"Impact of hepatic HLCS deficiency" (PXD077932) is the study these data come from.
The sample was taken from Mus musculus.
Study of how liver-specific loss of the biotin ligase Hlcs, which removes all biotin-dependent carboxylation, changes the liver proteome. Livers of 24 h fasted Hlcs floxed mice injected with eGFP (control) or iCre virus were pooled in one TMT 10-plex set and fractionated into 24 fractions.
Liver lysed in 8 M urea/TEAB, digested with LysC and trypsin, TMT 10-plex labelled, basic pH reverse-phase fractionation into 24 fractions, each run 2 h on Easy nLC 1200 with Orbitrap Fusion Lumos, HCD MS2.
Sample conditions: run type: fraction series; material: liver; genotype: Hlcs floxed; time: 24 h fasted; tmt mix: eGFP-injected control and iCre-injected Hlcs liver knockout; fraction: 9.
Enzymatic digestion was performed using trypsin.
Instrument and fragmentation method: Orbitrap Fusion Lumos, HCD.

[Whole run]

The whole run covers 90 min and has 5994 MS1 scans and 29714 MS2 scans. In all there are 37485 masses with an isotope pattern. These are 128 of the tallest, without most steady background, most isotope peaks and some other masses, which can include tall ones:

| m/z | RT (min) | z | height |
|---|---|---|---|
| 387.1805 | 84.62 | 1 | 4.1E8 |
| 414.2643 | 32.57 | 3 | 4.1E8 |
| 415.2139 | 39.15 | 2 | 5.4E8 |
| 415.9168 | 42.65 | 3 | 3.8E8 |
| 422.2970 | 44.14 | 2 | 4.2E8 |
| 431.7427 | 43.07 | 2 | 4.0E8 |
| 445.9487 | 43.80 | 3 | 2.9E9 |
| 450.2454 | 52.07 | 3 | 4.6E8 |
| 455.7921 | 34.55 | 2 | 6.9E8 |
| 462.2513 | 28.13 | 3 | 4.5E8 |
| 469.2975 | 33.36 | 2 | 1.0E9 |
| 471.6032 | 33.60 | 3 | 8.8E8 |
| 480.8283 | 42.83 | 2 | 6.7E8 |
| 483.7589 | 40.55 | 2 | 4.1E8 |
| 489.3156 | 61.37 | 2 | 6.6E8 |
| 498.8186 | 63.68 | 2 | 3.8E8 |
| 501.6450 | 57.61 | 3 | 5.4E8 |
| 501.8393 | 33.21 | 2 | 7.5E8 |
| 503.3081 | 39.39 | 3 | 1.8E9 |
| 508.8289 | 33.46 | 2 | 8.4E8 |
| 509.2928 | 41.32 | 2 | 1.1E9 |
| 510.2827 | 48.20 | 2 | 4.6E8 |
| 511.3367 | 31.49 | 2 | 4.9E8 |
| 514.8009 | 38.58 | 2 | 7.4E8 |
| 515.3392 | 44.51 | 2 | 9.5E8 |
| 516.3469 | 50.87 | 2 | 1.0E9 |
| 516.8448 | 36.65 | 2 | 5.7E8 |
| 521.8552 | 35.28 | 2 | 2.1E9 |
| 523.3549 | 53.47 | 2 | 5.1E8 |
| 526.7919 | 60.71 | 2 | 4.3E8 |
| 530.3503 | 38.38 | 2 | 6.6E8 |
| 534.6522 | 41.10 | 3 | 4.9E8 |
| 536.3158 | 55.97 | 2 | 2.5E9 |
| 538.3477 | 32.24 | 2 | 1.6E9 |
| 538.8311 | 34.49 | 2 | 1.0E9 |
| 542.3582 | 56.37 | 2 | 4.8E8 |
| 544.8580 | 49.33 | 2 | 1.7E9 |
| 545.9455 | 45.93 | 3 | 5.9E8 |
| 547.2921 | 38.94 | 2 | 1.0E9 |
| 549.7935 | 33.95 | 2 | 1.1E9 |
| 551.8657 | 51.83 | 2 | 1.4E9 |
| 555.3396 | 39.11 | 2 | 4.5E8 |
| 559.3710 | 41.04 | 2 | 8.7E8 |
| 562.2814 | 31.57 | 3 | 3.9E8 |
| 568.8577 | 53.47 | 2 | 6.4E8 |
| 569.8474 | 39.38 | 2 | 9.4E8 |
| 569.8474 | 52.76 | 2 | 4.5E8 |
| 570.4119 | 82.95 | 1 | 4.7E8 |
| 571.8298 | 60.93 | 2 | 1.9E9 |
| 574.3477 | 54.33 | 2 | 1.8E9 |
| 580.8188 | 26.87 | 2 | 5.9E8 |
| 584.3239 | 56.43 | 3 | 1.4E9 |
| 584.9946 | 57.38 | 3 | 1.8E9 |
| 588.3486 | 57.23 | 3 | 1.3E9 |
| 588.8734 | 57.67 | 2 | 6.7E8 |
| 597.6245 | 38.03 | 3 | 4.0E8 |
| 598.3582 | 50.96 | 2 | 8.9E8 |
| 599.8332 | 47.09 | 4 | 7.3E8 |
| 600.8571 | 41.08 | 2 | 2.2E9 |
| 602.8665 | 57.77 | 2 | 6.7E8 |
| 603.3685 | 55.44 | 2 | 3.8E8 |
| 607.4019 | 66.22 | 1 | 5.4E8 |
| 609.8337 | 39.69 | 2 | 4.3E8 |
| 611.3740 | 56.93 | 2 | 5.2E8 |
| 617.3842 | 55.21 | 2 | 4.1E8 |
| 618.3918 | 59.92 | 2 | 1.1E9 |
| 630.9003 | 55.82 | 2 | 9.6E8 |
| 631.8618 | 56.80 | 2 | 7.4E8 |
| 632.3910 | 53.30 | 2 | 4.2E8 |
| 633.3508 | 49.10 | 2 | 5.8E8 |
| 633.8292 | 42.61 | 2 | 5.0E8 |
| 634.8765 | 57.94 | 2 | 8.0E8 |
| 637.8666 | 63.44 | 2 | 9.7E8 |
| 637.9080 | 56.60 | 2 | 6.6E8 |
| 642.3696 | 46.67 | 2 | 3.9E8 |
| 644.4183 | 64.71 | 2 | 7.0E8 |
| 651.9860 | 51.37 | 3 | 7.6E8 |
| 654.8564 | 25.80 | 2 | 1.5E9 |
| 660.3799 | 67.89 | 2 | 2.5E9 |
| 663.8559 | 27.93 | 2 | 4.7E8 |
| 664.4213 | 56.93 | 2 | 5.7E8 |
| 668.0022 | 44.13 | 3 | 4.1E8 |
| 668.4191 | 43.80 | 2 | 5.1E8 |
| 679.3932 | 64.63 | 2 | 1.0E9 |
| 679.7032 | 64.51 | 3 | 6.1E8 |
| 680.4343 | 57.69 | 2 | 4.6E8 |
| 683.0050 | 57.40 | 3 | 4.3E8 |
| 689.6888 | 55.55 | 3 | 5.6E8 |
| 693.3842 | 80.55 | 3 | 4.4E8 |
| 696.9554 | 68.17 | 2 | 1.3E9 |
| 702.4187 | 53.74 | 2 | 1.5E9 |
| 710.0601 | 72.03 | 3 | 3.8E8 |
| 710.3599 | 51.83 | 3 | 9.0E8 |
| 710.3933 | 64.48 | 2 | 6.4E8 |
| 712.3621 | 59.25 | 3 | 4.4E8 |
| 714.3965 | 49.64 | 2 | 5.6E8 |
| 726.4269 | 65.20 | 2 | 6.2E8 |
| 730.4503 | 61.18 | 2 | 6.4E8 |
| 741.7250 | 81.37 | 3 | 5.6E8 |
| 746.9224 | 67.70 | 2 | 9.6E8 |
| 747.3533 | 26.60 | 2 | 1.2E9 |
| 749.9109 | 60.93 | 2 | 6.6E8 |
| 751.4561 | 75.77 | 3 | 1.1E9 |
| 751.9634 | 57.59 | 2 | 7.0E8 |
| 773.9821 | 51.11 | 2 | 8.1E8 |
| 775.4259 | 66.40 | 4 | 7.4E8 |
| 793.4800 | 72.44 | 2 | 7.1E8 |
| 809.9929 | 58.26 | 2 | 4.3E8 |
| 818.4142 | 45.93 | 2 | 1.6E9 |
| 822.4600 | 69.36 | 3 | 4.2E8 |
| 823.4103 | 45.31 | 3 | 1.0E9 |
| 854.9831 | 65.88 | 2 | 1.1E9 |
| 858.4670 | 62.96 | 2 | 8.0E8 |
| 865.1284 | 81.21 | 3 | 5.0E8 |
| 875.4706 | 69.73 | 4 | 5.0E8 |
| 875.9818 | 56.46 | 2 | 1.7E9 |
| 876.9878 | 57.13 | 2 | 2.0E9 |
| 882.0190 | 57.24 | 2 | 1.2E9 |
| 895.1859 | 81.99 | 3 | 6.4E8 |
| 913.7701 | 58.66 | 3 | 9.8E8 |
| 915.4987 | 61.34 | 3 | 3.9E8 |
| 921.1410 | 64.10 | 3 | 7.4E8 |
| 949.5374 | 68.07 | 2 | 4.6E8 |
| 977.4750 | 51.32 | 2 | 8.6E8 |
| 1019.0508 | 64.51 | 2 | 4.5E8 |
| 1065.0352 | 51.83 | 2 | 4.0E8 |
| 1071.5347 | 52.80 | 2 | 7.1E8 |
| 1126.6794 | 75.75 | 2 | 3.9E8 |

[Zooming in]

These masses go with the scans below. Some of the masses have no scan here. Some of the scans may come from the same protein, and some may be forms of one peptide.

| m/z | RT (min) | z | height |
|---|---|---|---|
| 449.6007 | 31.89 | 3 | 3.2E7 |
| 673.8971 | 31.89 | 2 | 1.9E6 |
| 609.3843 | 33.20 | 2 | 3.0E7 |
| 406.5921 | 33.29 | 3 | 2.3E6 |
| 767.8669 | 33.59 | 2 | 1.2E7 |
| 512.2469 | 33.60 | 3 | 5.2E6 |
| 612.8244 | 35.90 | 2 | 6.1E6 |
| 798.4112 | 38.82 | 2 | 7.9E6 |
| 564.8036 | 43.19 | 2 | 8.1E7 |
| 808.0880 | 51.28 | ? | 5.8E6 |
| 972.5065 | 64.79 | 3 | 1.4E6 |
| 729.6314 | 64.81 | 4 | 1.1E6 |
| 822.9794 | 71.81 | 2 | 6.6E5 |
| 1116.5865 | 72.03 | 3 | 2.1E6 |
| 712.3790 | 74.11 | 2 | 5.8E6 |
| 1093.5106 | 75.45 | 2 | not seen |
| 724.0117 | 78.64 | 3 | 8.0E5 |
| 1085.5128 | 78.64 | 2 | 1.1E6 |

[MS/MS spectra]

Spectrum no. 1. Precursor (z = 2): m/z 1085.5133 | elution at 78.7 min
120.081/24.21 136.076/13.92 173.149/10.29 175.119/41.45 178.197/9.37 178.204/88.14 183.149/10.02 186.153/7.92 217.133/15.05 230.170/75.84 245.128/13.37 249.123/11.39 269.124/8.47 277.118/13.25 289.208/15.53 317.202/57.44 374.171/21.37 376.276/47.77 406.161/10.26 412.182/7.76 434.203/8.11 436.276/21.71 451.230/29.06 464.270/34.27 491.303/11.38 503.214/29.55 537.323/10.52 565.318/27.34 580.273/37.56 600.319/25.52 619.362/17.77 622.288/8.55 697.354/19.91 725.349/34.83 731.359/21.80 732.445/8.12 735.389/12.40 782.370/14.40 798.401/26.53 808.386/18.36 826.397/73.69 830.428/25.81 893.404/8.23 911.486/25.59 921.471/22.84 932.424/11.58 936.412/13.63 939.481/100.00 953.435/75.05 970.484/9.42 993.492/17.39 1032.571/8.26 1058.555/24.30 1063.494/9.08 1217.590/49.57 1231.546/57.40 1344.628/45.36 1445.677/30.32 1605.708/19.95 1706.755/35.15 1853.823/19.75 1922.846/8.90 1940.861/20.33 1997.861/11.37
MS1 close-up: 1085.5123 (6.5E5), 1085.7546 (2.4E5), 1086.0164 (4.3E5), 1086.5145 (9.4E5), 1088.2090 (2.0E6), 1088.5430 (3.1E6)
Proposed peptides:
1) [TMT6plex]-SFTC[Carbamidomethyl]TLFMPFEEFER	very strong
Identified fragments: 175.119 = y(1); 451.230 = y(3); 580.273 = y(4); 953.435 = y(7); 1231.546 = y(9); 1344.628 = y(10); 1445.677 = y(11); 1605.708 = y(12); 1706.755 = y(13); 1853.823 = y(14); 317.202 = b(1); 464.270 = b(2); 565.318 = b(3); 725.349 = b(4); 826.397 = b(5); 939.481 = b(6); 1217.590 = b(8); 434.203 = y(3)-NH3; 936.412 = y(7)-NH3; 808.386 = b(5)-H2O; 921.471 = b(6)-H2O; 289.208 = a(1); 436.276 = a(2); 537.323 = a(3); 697.354 = a(4); 798.401 = a(5); 911.486 = a(6); 217.133 = internal-PF-CO; 245.128 = internal-PF; 249.123 = internal-FT; 277.118 = internal-FE; 374.171 = internal-PFE; 406.161 = internal-FEE; 503.214 = internal-PFEE; 120.081 = immonium F; 230.170 = tag ion

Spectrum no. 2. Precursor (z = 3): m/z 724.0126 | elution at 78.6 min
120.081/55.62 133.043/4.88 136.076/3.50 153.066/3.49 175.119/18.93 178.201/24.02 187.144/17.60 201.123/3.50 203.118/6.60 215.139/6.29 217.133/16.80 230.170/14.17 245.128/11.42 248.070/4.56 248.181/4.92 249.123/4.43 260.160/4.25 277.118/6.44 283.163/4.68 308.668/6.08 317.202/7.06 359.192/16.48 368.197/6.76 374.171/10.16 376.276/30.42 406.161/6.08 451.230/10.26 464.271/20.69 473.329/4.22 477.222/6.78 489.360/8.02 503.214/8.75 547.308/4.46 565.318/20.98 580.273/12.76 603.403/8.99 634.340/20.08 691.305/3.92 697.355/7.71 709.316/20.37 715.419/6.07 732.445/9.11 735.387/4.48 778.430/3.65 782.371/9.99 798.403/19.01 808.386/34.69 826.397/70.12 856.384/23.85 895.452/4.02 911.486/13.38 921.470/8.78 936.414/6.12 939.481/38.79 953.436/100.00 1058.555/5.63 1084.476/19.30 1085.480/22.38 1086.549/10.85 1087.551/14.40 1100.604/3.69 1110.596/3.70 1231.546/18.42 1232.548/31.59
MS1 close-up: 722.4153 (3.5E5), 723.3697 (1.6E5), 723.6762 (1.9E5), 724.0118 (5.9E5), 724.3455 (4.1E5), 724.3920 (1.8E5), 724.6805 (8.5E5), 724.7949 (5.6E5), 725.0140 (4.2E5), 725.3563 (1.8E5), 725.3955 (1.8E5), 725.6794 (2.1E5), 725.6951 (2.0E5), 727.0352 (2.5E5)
The same neutral mass as scan 1, at another charge and at about the same time. Recurring here: that scan's b(3), b(5), b(6), y(1), y(3), y(4), y(7) and y(9).
Proposed peptides:
1) [TMT6plex]-SFTC[Carbamidomethyl]TLFMPFEEFER	very strong
Identified fragments: 175.119 = y(1); 451.230 = y(3); 580.273 = y(4); 709.316 = y(5); 856.384 = y(6); 953.436 = y(7); 477.222 = y(7)^2; 1084.476 = y(8); 1231.546 = y(9); 317.202 = b(1); 464.271 = b(2); 565.318 = b(3); 826.397 = b(5); 939.481 = b(6); 1086.549 = b(7); 691.305 = y(5)-H2O; 936.414 = y(7)-NH3; 547.308 = b(3)-H2O; 808.386 = b(5)-H2O; 921.470 = b(6)-H2O; 798.403 = a(5); 911.486 = a(6); 1058.555 = a(7); 187.144 = internal-TL-CO; 215.139 = internal-TL; 217.133 = internal-PF-CO; 245.128 = internal-PF; 249.123 = internal-FT; 277.118 = internal-FE; 374.171 = internal-PFE; 406.161 = internal-FEE; 503.214 = internal-PFEE; 120.081 = immonium F; 133.043 = immonium C(cam); 230.170 = tag ion; 1085.480 = y(8) iso1; 1087.551 = b(7) iso1

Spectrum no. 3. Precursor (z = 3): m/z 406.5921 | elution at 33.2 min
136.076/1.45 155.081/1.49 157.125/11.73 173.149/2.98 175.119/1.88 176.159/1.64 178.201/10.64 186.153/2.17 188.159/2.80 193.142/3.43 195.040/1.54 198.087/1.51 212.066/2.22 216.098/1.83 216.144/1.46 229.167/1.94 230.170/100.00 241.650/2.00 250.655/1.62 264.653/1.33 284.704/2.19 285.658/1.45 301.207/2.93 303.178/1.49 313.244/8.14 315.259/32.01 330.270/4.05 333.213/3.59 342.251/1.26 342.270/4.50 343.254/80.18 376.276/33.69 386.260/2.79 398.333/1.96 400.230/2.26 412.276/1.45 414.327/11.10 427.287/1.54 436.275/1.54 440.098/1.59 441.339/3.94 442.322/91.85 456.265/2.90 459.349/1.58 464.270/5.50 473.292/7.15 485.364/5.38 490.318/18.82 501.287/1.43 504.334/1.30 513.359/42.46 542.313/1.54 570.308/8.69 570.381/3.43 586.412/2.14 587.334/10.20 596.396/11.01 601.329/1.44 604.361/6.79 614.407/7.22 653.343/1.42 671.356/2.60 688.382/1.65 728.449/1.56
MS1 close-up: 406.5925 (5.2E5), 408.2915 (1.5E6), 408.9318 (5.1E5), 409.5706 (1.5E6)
Proposed peptides:
1) [TMT6plex]-IVATNNK[TMT6plex]	very strong
Identified fragments: 376.276 = y(1); 490.318 = y(2); 604.361 = y(3); 343.254 = b(1); 442.322 = b(2); 513.359 = b(3); 614.407 = b(4); 728.449 = b(5); 473.292 = y(2)-NH3; 587.334 = y(3)-NH3; 688.382 = y(4)-NH3; 596.396 = b(4)-H2O; 315.259 = a(1); 414.327 = a(2); 485.364 = a(3); 586.412 = a(4); 198.087 = internal-TN-H2O; 216.098 = internal-TN; 230.170 = tag ion

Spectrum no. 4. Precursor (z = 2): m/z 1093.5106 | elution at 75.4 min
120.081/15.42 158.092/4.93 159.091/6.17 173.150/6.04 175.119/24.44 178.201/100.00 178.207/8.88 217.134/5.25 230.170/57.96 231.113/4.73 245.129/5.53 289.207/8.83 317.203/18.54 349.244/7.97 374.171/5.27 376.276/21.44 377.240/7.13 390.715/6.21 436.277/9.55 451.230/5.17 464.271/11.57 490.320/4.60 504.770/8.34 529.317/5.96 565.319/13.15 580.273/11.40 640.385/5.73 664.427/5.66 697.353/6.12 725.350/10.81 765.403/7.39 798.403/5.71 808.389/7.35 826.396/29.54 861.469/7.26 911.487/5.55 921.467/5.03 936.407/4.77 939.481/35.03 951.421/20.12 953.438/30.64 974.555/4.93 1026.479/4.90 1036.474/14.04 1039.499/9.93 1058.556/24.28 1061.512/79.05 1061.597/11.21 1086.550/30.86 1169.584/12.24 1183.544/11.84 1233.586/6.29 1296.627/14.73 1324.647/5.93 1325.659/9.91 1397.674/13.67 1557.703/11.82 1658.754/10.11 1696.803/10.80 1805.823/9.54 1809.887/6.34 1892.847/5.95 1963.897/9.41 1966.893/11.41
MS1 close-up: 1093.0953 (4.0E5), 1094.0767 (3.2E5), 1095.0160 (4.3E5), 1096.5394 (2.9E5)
Compared with scan 2, the neutral mass is about 15.99 Da heavier. Recurring here: scan 2's b(3), b(5), b(6), b(7), y(1), y(3), y(4) and y(7).
Proposed peptides:
1) [TMT6plex]-SFTC[Carbamidomethyl]TLFM[Oxidation]PFEEFER	very strong
Identified fragments: 175.119 = y(1); 451.230 = y(3); 580.273 = y(4); 953.438 = y(7); 317.203 = b(1); 464.271 = b(2); 565.319 = b(3); 725.350 = b(4); 826.396 = b(5); 939.481 = b(6); 1086.550 = b(7); 1233.586 = b(8); 158.092 = y(1)-NH3; 936.407 = y(7)-NH3; 1036.474 = y(8)-CH4SO; 1183.544 = y(9)-CH4SO; 1296.627 = y(10)-CH4SO; 1397.674 = y(11)-CH4SO; 1557.703 = y(12)-CH4SO; 1658.754 = y(13)-CH4SO; 1805.823 = y(14)-CH4SO; 808.389 = b(5)-H2O; 921.467 = b(6)-H2O; 1169.584 = b(8)-CH4SO; 289.207 = a(1); 436.277 = a(2); 697.353 = a(4); 798.403 = a(5); 911.487 = a(6); 1058.556 = a(7); 1061.512 = precursor-CH4SO^2; 374.171 = internal-PFE; 120.081 = immonium F; 230.170 = tag ion

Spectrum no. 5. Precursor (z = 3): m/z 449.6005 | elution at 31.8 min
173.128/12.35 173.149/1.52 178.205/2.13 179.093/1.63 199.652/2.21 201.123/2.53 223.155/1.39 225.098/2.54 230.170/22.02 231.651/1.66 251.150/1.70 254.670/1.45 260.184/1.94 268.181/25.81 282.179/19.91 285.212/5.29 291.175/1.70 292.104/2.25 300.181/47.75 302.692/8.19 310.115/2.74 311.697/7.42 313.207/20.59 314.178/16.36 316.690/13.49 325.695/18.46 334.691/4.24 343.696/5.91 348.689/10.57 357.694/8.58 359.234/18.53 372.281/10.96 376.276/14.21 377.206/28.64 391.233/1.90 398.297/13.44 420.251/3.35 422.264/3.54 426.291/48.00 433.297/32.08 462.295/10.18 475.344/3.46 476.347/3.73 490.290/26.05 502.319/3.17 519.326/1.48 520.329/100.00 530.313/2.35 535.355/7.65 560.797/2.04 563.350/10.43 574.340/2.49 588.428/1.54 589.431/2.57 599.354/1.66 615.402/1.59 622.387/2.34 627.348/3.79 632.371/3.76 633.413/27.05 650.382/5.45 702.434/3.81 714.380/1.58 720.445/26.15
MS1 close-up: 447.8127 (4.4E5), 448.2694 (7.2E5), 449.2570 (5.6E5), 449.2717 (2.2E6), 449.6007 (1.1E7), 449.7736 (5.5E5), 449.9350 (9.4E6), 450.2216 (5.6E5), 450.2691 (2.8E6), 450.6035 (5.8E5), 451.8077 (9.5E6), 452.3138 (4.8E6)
Proposed peptides:
1) [TMT6plex]-M[Oxidation]IHSLSGK[TMT6plex]	very strong
Identified fragments: 376.276 = y(1); 433.297 = y(2); 520.329 = y(3); 633.413 = y(4); 720.445 = y(5); 377.206 = b(1); 490.290 = b(2); 627.348 = b(3); 314.178 = b(3)^2; 714.380 = b(4); 357.694 = b(4)^2; 502.319 = y(3)-H2O; 615.402 = y(4)-H2O; 702.434 = y(5)-H2O; 420.251 = y(6)-H2O^2; 426.291 = b(2)-CH4SO; 563.350 = b(3)-CH4SO; 650.382 = b(4)-CH4SO; 348.689 = b(4)-H2O^2; 462.295 = a(2); 599.354 = a(3); 173.128 = internal-SL-CO; 201.123 = internal-SL; 223.155 = internal-IH-CO; 225.098 = internal-HS; 251.150 = internal-IH; 230.170 = tag ion

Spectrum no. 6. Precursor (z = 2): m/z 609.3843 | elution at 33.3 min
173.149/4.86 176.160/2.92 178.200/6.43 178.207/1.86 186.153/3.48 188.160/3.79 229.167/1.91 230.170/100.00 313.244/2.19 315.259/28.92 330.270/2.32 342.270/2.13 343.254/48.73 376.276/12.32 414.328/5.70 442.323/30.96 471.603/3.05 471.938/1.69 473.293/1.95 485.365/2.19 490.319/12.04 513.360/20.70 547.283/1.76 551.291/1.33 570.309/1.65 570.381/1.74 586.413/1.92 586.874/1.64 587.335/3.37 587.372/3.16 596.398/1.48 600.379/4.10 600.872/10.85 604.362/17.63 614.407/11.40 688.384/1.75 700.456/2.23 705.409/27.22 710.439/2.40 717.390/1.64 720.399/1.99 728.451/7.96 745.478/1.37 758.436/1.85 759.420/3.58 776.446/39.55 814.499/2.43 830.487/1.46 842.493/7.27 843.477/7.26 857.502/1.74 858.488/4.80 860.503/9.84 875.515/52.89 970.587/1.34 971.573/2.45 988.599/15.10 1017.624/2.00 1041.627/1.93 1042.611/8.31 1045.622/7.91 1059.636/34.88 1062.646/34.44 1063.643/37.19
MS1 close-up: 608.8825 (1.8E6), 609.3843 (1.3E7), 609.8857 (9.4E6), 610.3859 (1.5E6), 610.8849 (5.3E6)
The same neutral mass as scan 3, at another charge and at about the same time. Shared peaks include scan 3's b(1), b(2), b(3), b(4), b(5), y(1), y(2) and y(3).
Proposed peptides:
1) [TMT6plex]-IVATNNK[TMT6plex]	very strong
Identified fragments: 376.276 = y(1); 490.319 = y(2); 604.362 = y(3); 705.409 = y(4); 776.446 = y(5); 875.515 = y(6); 343.254 = b(1); 442.323 = b(2); 513.360 = b(3); 614.407 = b(4); 728.451 = b(5); 842.493 = b(6); 473.293 = y(2)-NH3; 587.335 = y(3)-NH3; 688.384 = y(4)-NH3; 758.436 = y(5)-H2O; 759.420 = y(5)-NH3; 857.502 = y(6)-H2O; 858.488 = y(6)-NH3; 596.398 = b(4)-H2O; 710.439 = b(5)-H2O; 315.259 = a(1); 414.328 = a(2); 485.365 = a(3); 586.413 = a(4); 700.456 = a(5); 814.499 = a(6); 600.379 = precursor-H2O^2; 600.872 = precursor-NH3^2; 230.170 = tag ion

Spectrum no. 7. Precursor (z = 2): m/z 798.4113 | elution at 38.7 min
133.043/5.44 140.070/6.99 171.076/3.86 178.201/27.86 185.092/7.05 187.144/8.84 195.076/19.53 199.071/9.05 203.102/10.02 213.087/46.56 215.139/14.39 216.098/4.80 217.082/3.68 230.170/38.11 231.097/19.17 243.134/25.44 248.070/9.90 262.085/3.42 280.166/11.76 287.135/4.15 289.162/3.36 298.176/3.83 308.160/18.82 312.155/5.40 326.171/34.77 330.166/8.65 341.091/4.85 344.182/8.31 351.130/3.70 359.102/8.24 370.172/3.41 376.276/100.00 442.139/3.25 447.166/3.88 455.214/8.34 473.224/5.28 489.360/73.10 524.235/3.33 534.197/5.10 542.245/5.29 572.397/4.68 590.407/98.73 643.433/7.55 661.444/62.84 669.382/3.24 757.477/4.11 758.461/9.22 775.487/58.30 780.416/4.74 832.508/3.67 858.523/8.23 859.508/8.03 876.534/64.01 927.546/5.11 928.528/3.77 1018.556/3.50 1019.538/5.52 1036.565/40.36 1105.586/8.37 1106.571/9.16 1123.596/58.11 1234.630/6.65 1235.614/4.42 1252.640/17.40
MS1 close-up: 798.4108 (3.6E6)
Proposed peptides:
1) ETLESC[Carbamidomethyl]TNATLK[TMT6plex]	very strong
Identified fragments: 376.276 = y(1); 489.360 = y(2); 590.407 = y(3); 661.444 = y(4); 775.487 = y(5); 876.534 = y(6); 1036.565 = y(7); 1123.596 = y(8); 1252.640 = y(9); 231.097 = b(2); 344.182 = b(3); 473.224 = b(4); 572.397 = y(3)-H2O; 643.433 = y(4)-H2O; 757.477 = y(5)-H2O; 758.461 = y(5)-NH3; 858.523 = y(6)-H2O; 859.508 = y(6)-NH3; 1018.556 = y(7)-H2O; 1019.538 = y(7)-NH3; 1105.586 = y(8)-H2O; 1106.571 = y(8)-NH3; 1234.630 = y(9)-H2O; 1235.614 = y(9)-NH3; 213.087 = b(2)-H2O; 326.171 = b(3)-H2O; 455.214 = b(4)-H2O; 542.245 = b(5)-H2O; 203.102 = a(2); 187.144 = internal-TL-CO; 199.071 = internal-ES-H2O; 215.139 = internal-TL; 216.098 = internal-TN; 217.082 = internal-ES; 243.134 = internal-LE; 248.070 = internal-SC[Carbamidomethyl]; 262.085 = internal-C[Carbamidomethyl]T; 287.135 = internal-TNA; 312.155 = internal-LES-H2O; 330.166 = internal-LES; 447.166 = internal-C[Carbamidomethyl]TNA; 133.043 = immonium C(cam); 230.170 = tag ion

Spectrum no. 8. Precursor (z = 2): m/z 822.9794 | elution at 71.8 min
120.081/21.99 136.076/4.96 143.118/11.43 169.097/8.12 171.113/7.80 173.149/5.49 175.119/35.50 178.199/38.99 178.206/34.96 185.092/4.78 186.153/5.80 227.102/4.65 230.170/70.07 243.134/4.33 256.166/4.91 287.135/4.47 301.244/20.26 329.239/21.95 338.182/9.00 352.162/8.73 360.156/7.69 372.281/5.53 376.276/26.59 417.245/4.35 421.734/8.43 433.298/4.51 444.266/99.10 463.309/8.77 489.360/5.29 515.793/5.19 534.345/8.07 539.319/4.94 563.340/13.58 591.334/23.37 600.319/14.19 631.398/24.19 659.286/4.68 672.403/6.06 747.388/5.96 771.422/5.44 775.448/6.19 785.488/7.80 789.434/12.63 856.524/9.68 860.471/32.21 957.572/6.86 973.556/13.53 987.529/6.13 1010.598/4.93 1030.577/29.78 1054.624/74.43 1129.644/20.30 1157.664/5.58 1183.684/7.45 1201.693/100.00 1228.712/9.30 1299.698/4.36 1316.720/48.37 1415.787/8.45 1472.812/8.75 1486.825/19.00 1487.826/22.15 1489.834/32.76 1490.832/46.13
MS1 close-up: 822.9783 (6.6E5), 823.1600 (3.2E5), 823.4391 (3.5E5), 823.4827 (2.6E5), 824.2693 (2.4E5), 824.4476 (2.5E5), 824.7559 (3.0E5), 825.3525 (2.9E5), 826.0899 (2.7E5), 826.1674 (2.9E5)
Proposed peptides:
1) [TMT6plex]-VDFPTAIGVVLER	very strong
Identified fragments: 175.119 = y(1); 417.245 = y(3); 672.403 = y(6); 785.488 = y(7); 856.524 = y(8); 957.572 = y(9); 1054.624 = y(10); 1201.693 = y(11); 1316.720 = y(12); 329.239 = b(1); 444.266 = b(2); 591.334 = b(3); 789.434 = b(5); 860.471 = b(6); 973.556 = b(7); 1030.577 = b(8); 1129.644 = b(9); 1228.712 = b(10); 287.135 = y(2)-NH3; 1183.684 = y(11)-H2O; 1299.698 = y(12)-NH3; 771.422 = b(5)-H2O; 301.244 = a(1); 563.340 = a(3); 143.118 = internal-IG-CO; 171.113 = internal-IG; 243.134 = internal-LE; 256.166 = internal-GVV; 360.156 = internal-DFP; 539.319 = internal-PTAIGV; 120.081 = immonium F; 230.170 = tag ion

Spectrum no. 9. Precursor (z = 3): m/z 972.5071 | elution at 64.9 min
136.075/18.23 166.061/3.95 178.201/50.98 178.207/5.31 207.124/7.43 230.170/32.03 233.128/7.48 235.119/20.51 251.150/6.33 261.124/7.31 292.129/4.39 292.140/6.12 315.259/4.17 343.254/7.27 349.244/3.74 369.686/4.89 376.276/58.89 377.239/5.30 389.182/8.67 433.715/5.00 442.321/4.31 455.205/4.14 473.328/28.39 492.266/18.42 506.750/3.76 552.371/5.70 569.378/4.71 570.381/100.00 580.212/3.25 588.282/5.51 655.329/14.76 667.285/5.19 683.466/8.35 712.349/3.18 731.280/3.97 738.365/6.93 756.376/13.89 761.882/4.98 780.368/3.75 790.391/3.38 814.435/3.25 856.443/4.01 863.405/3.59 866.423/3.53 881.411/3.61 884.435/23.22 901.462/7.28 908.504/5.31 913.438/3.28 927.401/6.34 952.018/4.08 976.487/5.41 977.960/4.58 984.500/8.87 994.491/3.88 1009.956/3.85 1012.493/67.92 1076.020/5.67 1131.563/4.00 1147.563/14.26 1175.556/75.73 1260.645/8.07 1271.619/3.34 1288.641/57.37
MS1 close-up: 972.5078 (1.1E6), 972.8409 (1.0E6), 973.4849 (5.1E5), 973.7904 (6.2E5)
Proposed peptides:
1) [TMT6plex]-FDYTQQYIPHGYM[Oxidation]ELTIPPK[TMT6plex]	very strong
Identified fragments: 376.276 = y(1); 473.328 = y(2); 570.381 = y(3); 683.466 = y(4); 814.435 = y(12)^2; 377.239 = b(1); 492.266 = b(2); 655.329 = b(3); 756.376 = b(4); 884.435 = b(5); 1012.493 = b(6); 1175.556 = b(7); 1288.641 = b(8); 761.882 = b(10)^2; 790.391 = b(11)^2; 1009.956 = b(14)^2; 552.371 = y(3)-H2O; 738.365 = b(4)-H2O; 866.423 = b(5)-H2O; 994.491 = b(6)-H2O; 1271.619 = b(8)-NH3; 863.405 = b(12)-NH3^2; 349.244 = a(1); 856.443 = a(5); 984.500 = a(6); 1147.563 = a(7); 1260.645 = a(8); 207.124 = internal-PH-CO; 235.119 = internal-PH; 292.129 = internal-QY; 292.140 = internal-PHG; 455.205 = internal-PHGY; 731.280 = internal-PHGYM[Oxidation]E; 136.075 = immonium Y; 230.170 = tag ion

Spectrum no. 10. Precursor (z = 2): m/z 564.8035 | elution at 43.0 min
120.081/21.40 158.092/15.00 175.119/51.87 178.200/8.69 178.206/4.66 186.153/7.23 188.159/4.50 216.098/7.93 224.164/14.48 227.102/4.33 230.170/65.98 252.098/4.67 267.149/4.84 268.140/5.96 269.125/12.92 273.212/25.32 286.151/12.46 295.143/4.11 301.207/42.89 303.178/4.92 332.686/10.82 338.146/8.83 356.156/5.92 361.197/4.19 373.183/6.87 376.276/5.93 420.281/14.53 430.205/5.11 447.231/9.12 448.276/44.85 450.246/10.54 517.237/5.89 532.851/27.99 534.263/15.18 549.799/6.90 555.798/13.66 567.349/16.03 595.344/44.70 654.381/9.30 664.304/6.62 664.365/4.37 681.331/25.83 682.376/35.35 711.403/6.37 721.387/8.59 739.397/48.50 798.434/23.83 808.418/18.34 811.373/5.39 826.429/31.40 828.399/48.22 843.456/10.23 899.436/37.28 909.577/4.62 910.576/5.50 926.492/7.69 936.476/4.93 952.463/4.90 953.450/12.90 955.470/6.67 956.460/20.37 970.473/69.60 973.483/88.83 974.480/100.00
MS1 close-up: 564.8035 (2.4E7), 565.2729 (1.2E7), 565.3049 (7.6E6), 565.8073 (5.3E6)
Proposed peptides:
1) [TMT6plex]-AFFSGSQR	very strong
Identified fragments: 175.119 = y(1); 303.178 = y(2); 447.231 = y(4); 534.263 = y(5); 681.331 = y(6); 828.399 = y(7); 301.207 = b(1); 448.276 = b(2); 595.344 = b(3); 682.376 = b(4); 739.397 = b(5); 826.429 = b(6); 158.092 = y(1)-NH3; 286.151 = y(2)-NH3; 373.183 = y(3)-NH3; 430.205 = y(4)-NH3; 517.237 = y(5)-NH3; 664.304 = y(6)-NH3; 811.373 = y(7)-NH3; 664.365 = b(4)-H2O; 721.387 = b(5)-H2O; 808.418 = b(6)-H2O; 936.476 = b(7)-H2O; 273.212 = a(1); 420.281 = a(2); 567.349 = a(3); 654.381 = a(4); 711.403 = a(5); 798.434 = a(6); 555.798 = precursor-H2O^2; 216.098 = internal-SQ; 267.149 = internal-FF-CO; 295.143 = internal-FF; 120.081 = immonium F; 230.170 = tag ion

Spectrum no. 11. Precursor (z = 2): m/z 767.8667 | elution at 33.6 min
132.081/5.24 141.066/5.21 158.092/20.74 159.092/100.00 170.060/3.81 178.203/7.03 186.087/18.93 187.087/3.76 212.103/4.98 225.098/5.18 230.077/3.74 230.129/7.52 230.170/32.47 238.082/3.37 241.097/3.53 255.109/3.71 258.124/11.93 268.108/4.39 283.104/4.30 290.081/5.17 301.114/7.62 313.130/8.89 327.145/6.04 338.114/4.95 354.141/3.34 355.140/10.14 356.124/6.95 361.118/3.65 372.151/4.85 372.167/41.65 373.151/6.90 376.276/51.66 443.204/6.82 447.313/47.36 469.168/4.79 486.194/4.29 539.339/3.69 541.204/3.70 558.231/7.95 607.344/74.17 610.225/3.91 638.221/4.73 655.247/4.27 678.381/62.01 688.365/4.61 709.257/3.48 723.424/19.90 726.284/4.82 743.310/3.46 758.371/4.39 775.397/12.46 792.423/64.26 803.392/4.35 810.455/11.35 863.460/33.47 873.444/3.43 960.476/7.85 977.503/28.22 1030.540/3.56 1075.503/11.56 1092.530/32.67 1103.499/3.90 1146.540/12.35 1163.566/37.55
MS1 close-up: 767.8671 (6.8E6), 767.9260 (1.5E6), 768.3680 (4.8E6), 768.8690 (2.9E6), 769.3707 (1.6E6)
Proposed peptides:
1) NAWADNANAC[Carbamidomethyl]AK[TMT6plex]	very strong
Identified fragments: 376.276 = y(1); 447.313 = y(2); 607.344 = y(3); 678.381 = y(4); 792.423 = y(5); 863.460 = y(6); 977.503 = y(7); 1092.530 = y(8); 1163.566 = y(9); 186.087 = b(2); 372.167 = b(3); 443.204 = b(4); 558.231 = b(5); 743.310 = b(7); 775.397 = y(5)-NH3; 960.476 = y(7)-NH3; 1075.503 = y(8)-NH3; 1146.540 = y(9)-NH3; 355.140 = b(3)-NH3; 541.204 = b(5)-NH3; 655.247 = b(6)-NH3; 726.284 = b(7)-NH3; 158.092 = a(2); 230.077 = internal-DN; 230.129 = internal-AW-CO; 258.124 = internal-AW; 301.114 = internal-ADN; 372.151 = internal-ADNA; 373.151 = internal-WAD; 159.092 = immonium W; 230.170 = tag ion

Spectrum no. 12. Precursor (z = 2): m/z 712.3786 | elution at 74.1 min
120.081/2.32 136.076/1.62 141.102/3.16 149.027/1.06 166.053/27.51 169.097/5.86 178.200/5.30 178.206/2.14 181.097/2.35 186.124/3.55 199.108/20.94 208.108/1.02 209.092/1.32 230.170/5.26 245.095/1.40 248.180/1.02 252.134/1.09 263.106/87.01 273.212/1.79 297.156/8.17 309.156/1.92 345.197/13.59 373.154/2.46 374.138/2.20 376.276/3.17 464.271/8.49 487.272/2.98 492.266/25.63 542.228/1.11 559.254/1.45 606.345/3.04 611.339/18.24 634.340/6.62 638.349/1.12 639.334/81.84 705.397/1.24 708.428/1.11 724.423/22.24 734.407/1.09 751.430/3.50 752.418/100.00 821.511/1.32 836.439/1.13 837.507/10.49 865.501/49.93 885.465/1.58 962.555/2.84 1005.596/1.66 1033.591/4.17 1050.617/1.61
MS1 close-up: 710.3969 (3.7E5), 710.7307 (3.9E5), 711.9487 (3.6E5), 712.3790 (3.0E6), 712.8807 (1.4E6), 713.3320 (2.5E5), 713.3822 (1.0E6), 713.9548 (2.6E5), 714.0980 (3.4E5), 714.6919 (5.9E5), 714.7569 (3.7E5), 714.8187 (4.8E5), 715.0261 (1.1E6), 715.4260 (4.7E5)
Proposed peptides:
1) [TMT6plex]-DFFLLPAQPM[Oxidation]	very strong
Identified fragments: 166.053 = y(1); 263.106 = y(2); 559.254 = y(5); 345.197 = b(1); 492.266 = b(2); 639.334 = b(3); 752.418 = b(4); 865.501 = b(5); 962.555 = b(6); 1033.591 = b(7); 199.108 = y(2)-CH4SO; 245.095 = y(2)-H2O; 373.154 = y(3)-H2O; 374.138 = y(3)-NH3; 542.228 = y(5)-NH3; 734.407 = b(4)-H2O; 464.271 = a(2); 611.339 = a(3); 724.423 = a(4); 837.507 = a(5); 1005.596 = a(7); 141.102 = internal-PA-CO; 169.097 = internal-PA; 297.156 = internal-PAQ; 120.081 = immonium F; 230.170 = tag ion

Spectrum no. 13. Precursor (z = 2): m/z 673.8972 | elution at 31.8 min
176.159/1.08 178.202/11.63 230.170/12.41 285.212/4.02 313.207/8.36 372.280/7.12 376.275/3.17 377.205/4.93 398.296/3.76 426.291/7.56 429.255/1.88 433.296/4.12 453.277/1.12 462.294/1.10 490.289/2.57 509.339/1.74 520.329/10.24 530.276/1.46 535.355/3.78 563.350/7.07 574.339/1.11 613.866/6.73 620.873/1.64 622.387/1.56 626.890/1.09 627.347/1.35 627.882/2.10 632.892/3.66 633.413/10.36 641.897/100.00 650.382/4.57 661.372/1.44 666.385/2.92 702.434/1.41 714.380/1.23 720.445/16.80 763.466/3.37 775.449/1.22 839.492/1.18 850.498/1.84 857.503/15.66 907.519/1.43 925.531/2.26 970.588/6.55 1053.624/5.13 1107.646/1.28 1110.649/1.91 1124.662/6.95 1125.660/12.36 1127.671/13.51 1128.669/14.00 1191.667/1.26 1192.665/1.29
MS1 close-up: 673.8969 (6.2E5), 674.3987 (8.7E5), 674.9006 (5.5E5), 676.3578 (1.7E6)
Same neutral mass as scan 5, in a different charge state and at about the same time. Shared peaks include that scan's b(2), b(3), b(4), y(1), y(2), y(3), y(4) and y(5).
Proposed peptides:
1) [TMT6plex]-M[Oxidation]IHSLSGK[TMT6plex]	very strong
Identified fragments: 376.275 = y(1); 433.296 = y(2); 520.329 = y(3); 633.413 = y(4); 720.445 = y(5); 857.503 = y(6); 429.255 = y(6)^2; 970.588 = y(7); 377.205 = b(1); 490.289 = b(2); 627.347 = b(3); 714.380 = b(4); 702.434 = y(5)-H2O; 839.492 = y(6)-H2O; 426.291 = b(2)-CH4SO; 563.350 = b(3)-CH4SO; 650.382 = b(4)-CH4SO; 763.466 = b(5)-CH4SO; 850.498 = b(6)-CH4SO; 907.519 = b(7)-CH4SO; 462.294 = a(2); 641.897 = precursor-CH4SO^2; 230.170 = tag ion

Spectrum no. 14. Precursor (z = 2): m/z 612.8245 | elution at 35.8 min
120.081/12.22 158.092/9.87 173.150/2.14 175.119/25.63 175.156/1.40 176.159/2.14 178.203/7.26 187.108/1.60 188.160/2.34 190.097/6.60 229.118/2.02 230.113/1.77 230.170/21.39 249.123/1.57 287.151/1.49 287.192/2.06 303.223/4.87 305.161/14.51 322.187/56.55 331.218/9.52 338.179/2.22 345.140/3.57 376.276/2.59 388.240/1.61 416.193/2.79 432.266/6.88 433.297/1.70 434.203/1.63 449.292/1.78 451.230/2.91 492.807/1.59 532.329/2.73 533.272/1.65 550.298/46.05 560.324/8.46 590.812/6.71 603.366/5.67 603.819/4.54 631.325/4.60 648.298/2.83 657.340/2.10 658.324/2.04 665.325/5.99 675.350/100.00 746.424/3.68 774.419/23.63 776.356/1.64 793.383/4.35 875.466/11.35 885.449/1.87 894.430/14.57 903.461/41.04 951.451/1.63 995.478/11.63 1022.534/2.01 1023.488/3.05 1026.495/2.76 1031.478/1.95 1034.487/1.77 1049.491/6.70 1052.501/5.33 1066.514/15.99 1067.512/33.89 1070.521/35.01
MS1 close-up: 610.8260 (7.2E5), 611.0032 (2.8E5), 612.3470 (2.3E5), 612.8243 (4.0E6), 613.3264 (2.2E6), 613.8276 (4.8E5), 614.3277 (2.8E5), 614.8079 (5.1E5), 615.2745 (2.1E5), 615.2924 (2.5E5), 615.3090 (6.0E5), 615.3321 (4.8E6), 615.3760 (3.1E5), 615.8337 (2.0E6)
Proposed peptides:
1) [TMT6plex]-TTQDVEFR	very strong
Identified fragments: 175.119 = y(1); 322.187 = y(2); 451.230 = y(3); 550.298 = y(4); 665.325 = y(5); 793.383 = y(6); 894.430 = y(7); 331.218 = b(1); 432.266 = b(2); 560.324 = b(3); 675.350 = b(4); 774.419 = b(5); 903.461 = b(6); 158.092 = y(1)-NH3; 305.161 = y(2)-NH3; 434.203 = y(3)-NH3; 533.272 = y(4)-NH3; 648.298 = y(5)-NH3; 776.356 = y(6)-NH3; 657.340 = b(4)-H2O; 658.324 = b(4)-NH3; 885.449 = b(6)-H2O; 303.223 = a(1); 532.329 = a(3); 746.424 = a(5); 875.466 = a(6); 603.819 = precursor-H2O^2; 229.118 = internal-VE; 230.113 = internal-TQ; 345.140 = internal-TQD; 120.081 = immonium F; 230.170 = tag ion

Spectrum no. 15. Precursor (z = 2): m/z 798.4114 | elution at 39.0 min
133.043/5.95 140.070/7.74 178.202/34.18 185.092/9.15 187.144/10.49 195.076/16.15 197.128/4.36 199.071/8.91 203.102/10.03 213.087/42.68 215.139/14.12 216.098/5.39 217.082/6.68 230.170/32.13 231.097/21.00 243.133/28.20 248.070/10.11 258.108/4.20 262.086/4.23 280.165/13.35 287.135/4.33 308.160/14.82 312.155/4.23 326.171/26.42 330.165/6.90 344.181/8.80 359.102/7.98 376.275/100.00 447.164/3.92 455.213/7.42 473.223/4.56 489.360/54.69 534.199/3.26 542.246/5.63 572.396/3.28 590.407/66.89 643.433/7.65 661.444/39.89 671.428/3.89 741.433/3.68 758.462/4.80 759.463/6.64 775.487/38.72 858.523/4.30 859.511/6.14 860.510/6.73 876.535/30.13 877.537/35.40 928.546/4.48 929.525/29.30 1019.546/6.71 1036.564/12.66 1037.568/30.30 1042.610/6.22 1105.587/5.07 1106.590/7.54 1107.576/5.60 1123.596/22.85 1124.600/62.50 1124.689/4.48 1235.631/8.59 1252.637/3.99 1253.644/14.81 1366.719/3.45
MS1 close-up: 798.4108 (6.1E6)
Same precursor as scan 7 and at about the same time. Recurring here: scan 7's y(2), y(3), y(4), y(5), y(6), y(7), y(8) and y(9).
Proposed peptides:
1) ETLESC[Carbamidomethyl]TNATLK[TMT6plex]	very strong
Identified fragments: 376.275 = y(1); 489.360 = y(2); 590.407 = y(3); 661.444 = y(4); 775.487 = y(5); 876.535 = y(6); 1036.564 = y(7); 1123.596 = y(8); 1252.637 = y(9); 231.097 = b(2); 344.181 = b(3); 473.223 = b(4); 572.396 = y(3)-H2O; 643.433 = y(4)-H2O; 758.462 = y(5)-NH3; 858.523 = y(6)-H2O; 859.511 = y(6)-NH3; 1019.546 = y(7)-NH3; 1105.587 = y(8)-H2O; 213.087 = b(2)-H2O; 326.171 = b(3)-H2O; 455.213 = b(4)-H2O; 542.246 = b(5)-H2O; 203.102 = a(2); 187.144 = internal-TL-CO; 197.128 = internal-TL-H2O; 199.071 = internal-ES-H2O; 215.139 = internal-TL; 216.098 = internal-TN; 217.082 = internal-ES; 243.133 = internal-LE; 248.070 = internal-SC[Carbamidomethyl]; 262.086 = internal-C[Carbamidomethyl]T; 287.135 = internal-TNA; 312.155 = internal-LES-H2O; 330.165 = internal-LES; 447.164 = internal-C[Carbamidomethyl]TNA; 133.043 = immonium C(cam); 230.170 = tag ion; 860.510 = y(6)-NH3 iso1

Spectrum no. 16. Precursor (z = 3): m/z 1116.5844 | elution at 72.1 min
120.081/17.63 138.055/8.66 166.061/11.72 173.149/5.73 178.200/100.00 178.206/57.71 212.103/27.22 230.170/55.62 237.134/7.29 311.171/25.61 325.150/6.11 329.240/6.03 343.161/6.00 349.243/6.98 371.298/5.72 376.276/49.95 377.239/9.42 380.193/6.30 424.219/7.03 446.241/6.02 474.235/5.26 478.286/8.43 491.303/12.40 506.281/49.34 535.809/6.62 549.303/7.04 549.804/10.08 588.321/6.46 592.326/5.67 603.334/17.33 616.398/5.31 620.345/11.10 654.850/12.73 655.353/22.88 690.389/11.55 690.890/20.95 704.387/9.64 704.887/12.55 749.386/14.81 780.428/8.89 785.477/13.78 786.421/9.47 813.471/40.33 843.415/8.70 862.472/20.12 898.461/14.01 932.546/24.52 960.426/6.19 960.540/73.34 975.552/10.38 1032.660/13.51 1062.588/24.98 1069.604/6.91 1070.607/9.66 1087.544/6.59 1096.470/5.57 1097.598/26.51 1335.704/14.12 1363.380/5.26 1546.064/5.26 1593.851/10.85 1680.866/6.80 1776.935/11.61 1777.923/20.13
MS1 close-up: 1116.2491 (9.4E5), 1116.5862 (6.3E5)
Proposed peptides:
1) [TMT6plex]-FEPPLFHPNVYPSGTVC[Carbamidomethyl]LSILEEDK[TMT6plex] picked at isotope +1	moderate
2) [TMT6plex]-FEPPLFHPN[Deamidated]VYPSGTVC[Carbamidomethyl]LSILEEDK[TMT6plex]	very weak
Either deamidation, or the instrument picked a heavier isotope.
Identified fragments under the best match: 376.276 = y(1); 491.303 = y(2); 620.345 = y(3); 749.386 = y(4); 862.472 = y(5); 975.552 = y(6); 1062.588 = y(7); 1335.704 = y(9); 1776.935 = y(14); 377.239 = b(1); 506.281 = b(2); 603.334 = b(3); 813.471 = b(5); 960.540 = b(6); 1097.598 = b(7); 549.303 = b(7)^2; 654.850 = b(9)^2; 704.387 = b(10)^2; 349.243 = a(1); 478.286 = a(2); 785.477 = a(5); 932.546 = a(6); 1069.604 = a(7); 212.103 = internal-PN; 311.171 = internal-PNV; 343.161 = internal-PSGT; 474.235 = internal-PNVY; 592.326 = internal-PPLFH; 120.081 = immonium F; 230.170 = tag ion; 549.804 = b(7)^2 iso1; 655.353 = b(9)^2 iso1; 704.887 = b(10)^2 iso1; 1070.607 = a(7) iso1; 1777.923 = y(14) iso1

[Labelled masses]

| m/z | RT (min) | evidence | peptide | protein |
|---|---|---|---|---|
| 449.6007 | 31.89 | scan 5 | [TMT6plex]-M[Oxidation]IHSLSGK[TMT6plex] | Kmo |
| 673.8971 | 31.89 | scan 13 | [TMT6plex]-M[Oxidation]IHSLSGK[TMT6plex] | Kmo |
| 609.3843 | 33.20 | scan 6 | [TMT6plex]-IVATNNK[TMT6plex] | Txnrd1 |
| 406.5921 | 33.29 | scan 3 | [TMT6plex]-IVATNNK[TMT6plex] | Txnrd1 |
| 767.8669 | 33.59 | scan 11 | NAWADNANAC[Carbamidomethyl]AK[TMT6plex] | Sacm1l |
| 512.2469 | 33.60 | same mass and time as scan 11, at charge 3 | NAWADNANAC[Carbamidomethyl]AK[TMT6plex] | Sacm1l |
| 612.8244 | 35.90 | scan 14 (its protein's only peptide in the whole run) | [TMT6plex]-TTQDVEFR | Cyp2c70 (rests on one peptide) |
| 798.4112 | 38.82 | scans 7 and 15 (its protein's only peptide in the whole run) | ETLESC[Carbamidomethyl]TNATLK[TMT6plex] | Slc7a2 (rests on one peptide) |
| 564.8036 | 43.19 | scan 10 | [TMT6plex]-AFFSGSQR | Ganab |
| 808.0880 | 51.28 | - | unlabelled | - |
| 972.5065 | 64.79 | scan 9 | [TMT6plex]-FDYTQQYIPHGYM[Oxidation]ELTIPPK[TMT6plex] | Kmo |
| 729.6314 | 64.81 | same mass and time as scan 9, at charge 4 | [TMT6plex]-FDYTQQYIPHGYM[Oxidation]ELTIPPK[TMT6plex] | Kmo |
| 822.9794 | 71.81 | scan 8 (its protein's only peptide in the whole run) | [TMT6plex]-VDFPTAIGVVLER | Actl6a (rests on one peptide) |
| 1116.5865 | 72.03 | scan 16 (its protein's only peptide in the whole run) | [TMT6plex]-FEPPLFHPNVYPSGTVC[Carbamidomethyl]LSILEEDK[TMT6plex] picked at isotope +1 (uncertain) | Ube2i, if the peptide is right (rests on one peptide) |
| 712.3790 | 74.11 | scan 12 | [TMT6plex]-DFFLLPAQPM[Oxidation] | Kmo |
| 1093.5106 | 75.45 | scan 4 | [TMT6plex]-SFTC[Carbamidomethyl]TLFM[Oxidation]PFEEFER | Kmo |
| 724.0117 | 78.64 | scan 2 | [TMT6plex]-SFTC[Carbamidomethyl]TLFMPFEEFER | Kmo |
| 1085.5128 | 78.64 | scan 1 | [TMT6plex]-SFTC[Carbamidomethyl]TLFMPFEEFER | Kmo |

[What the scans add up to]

- Scans 1, 2, 4, 5, 9, 12 and 13: 4 peptides of Kynurenine 3-monooxygenase (Kmo, Q91WN4). These scans cover residues 86-93, 183-202, 232-246 and 276-285 of its 479 residues.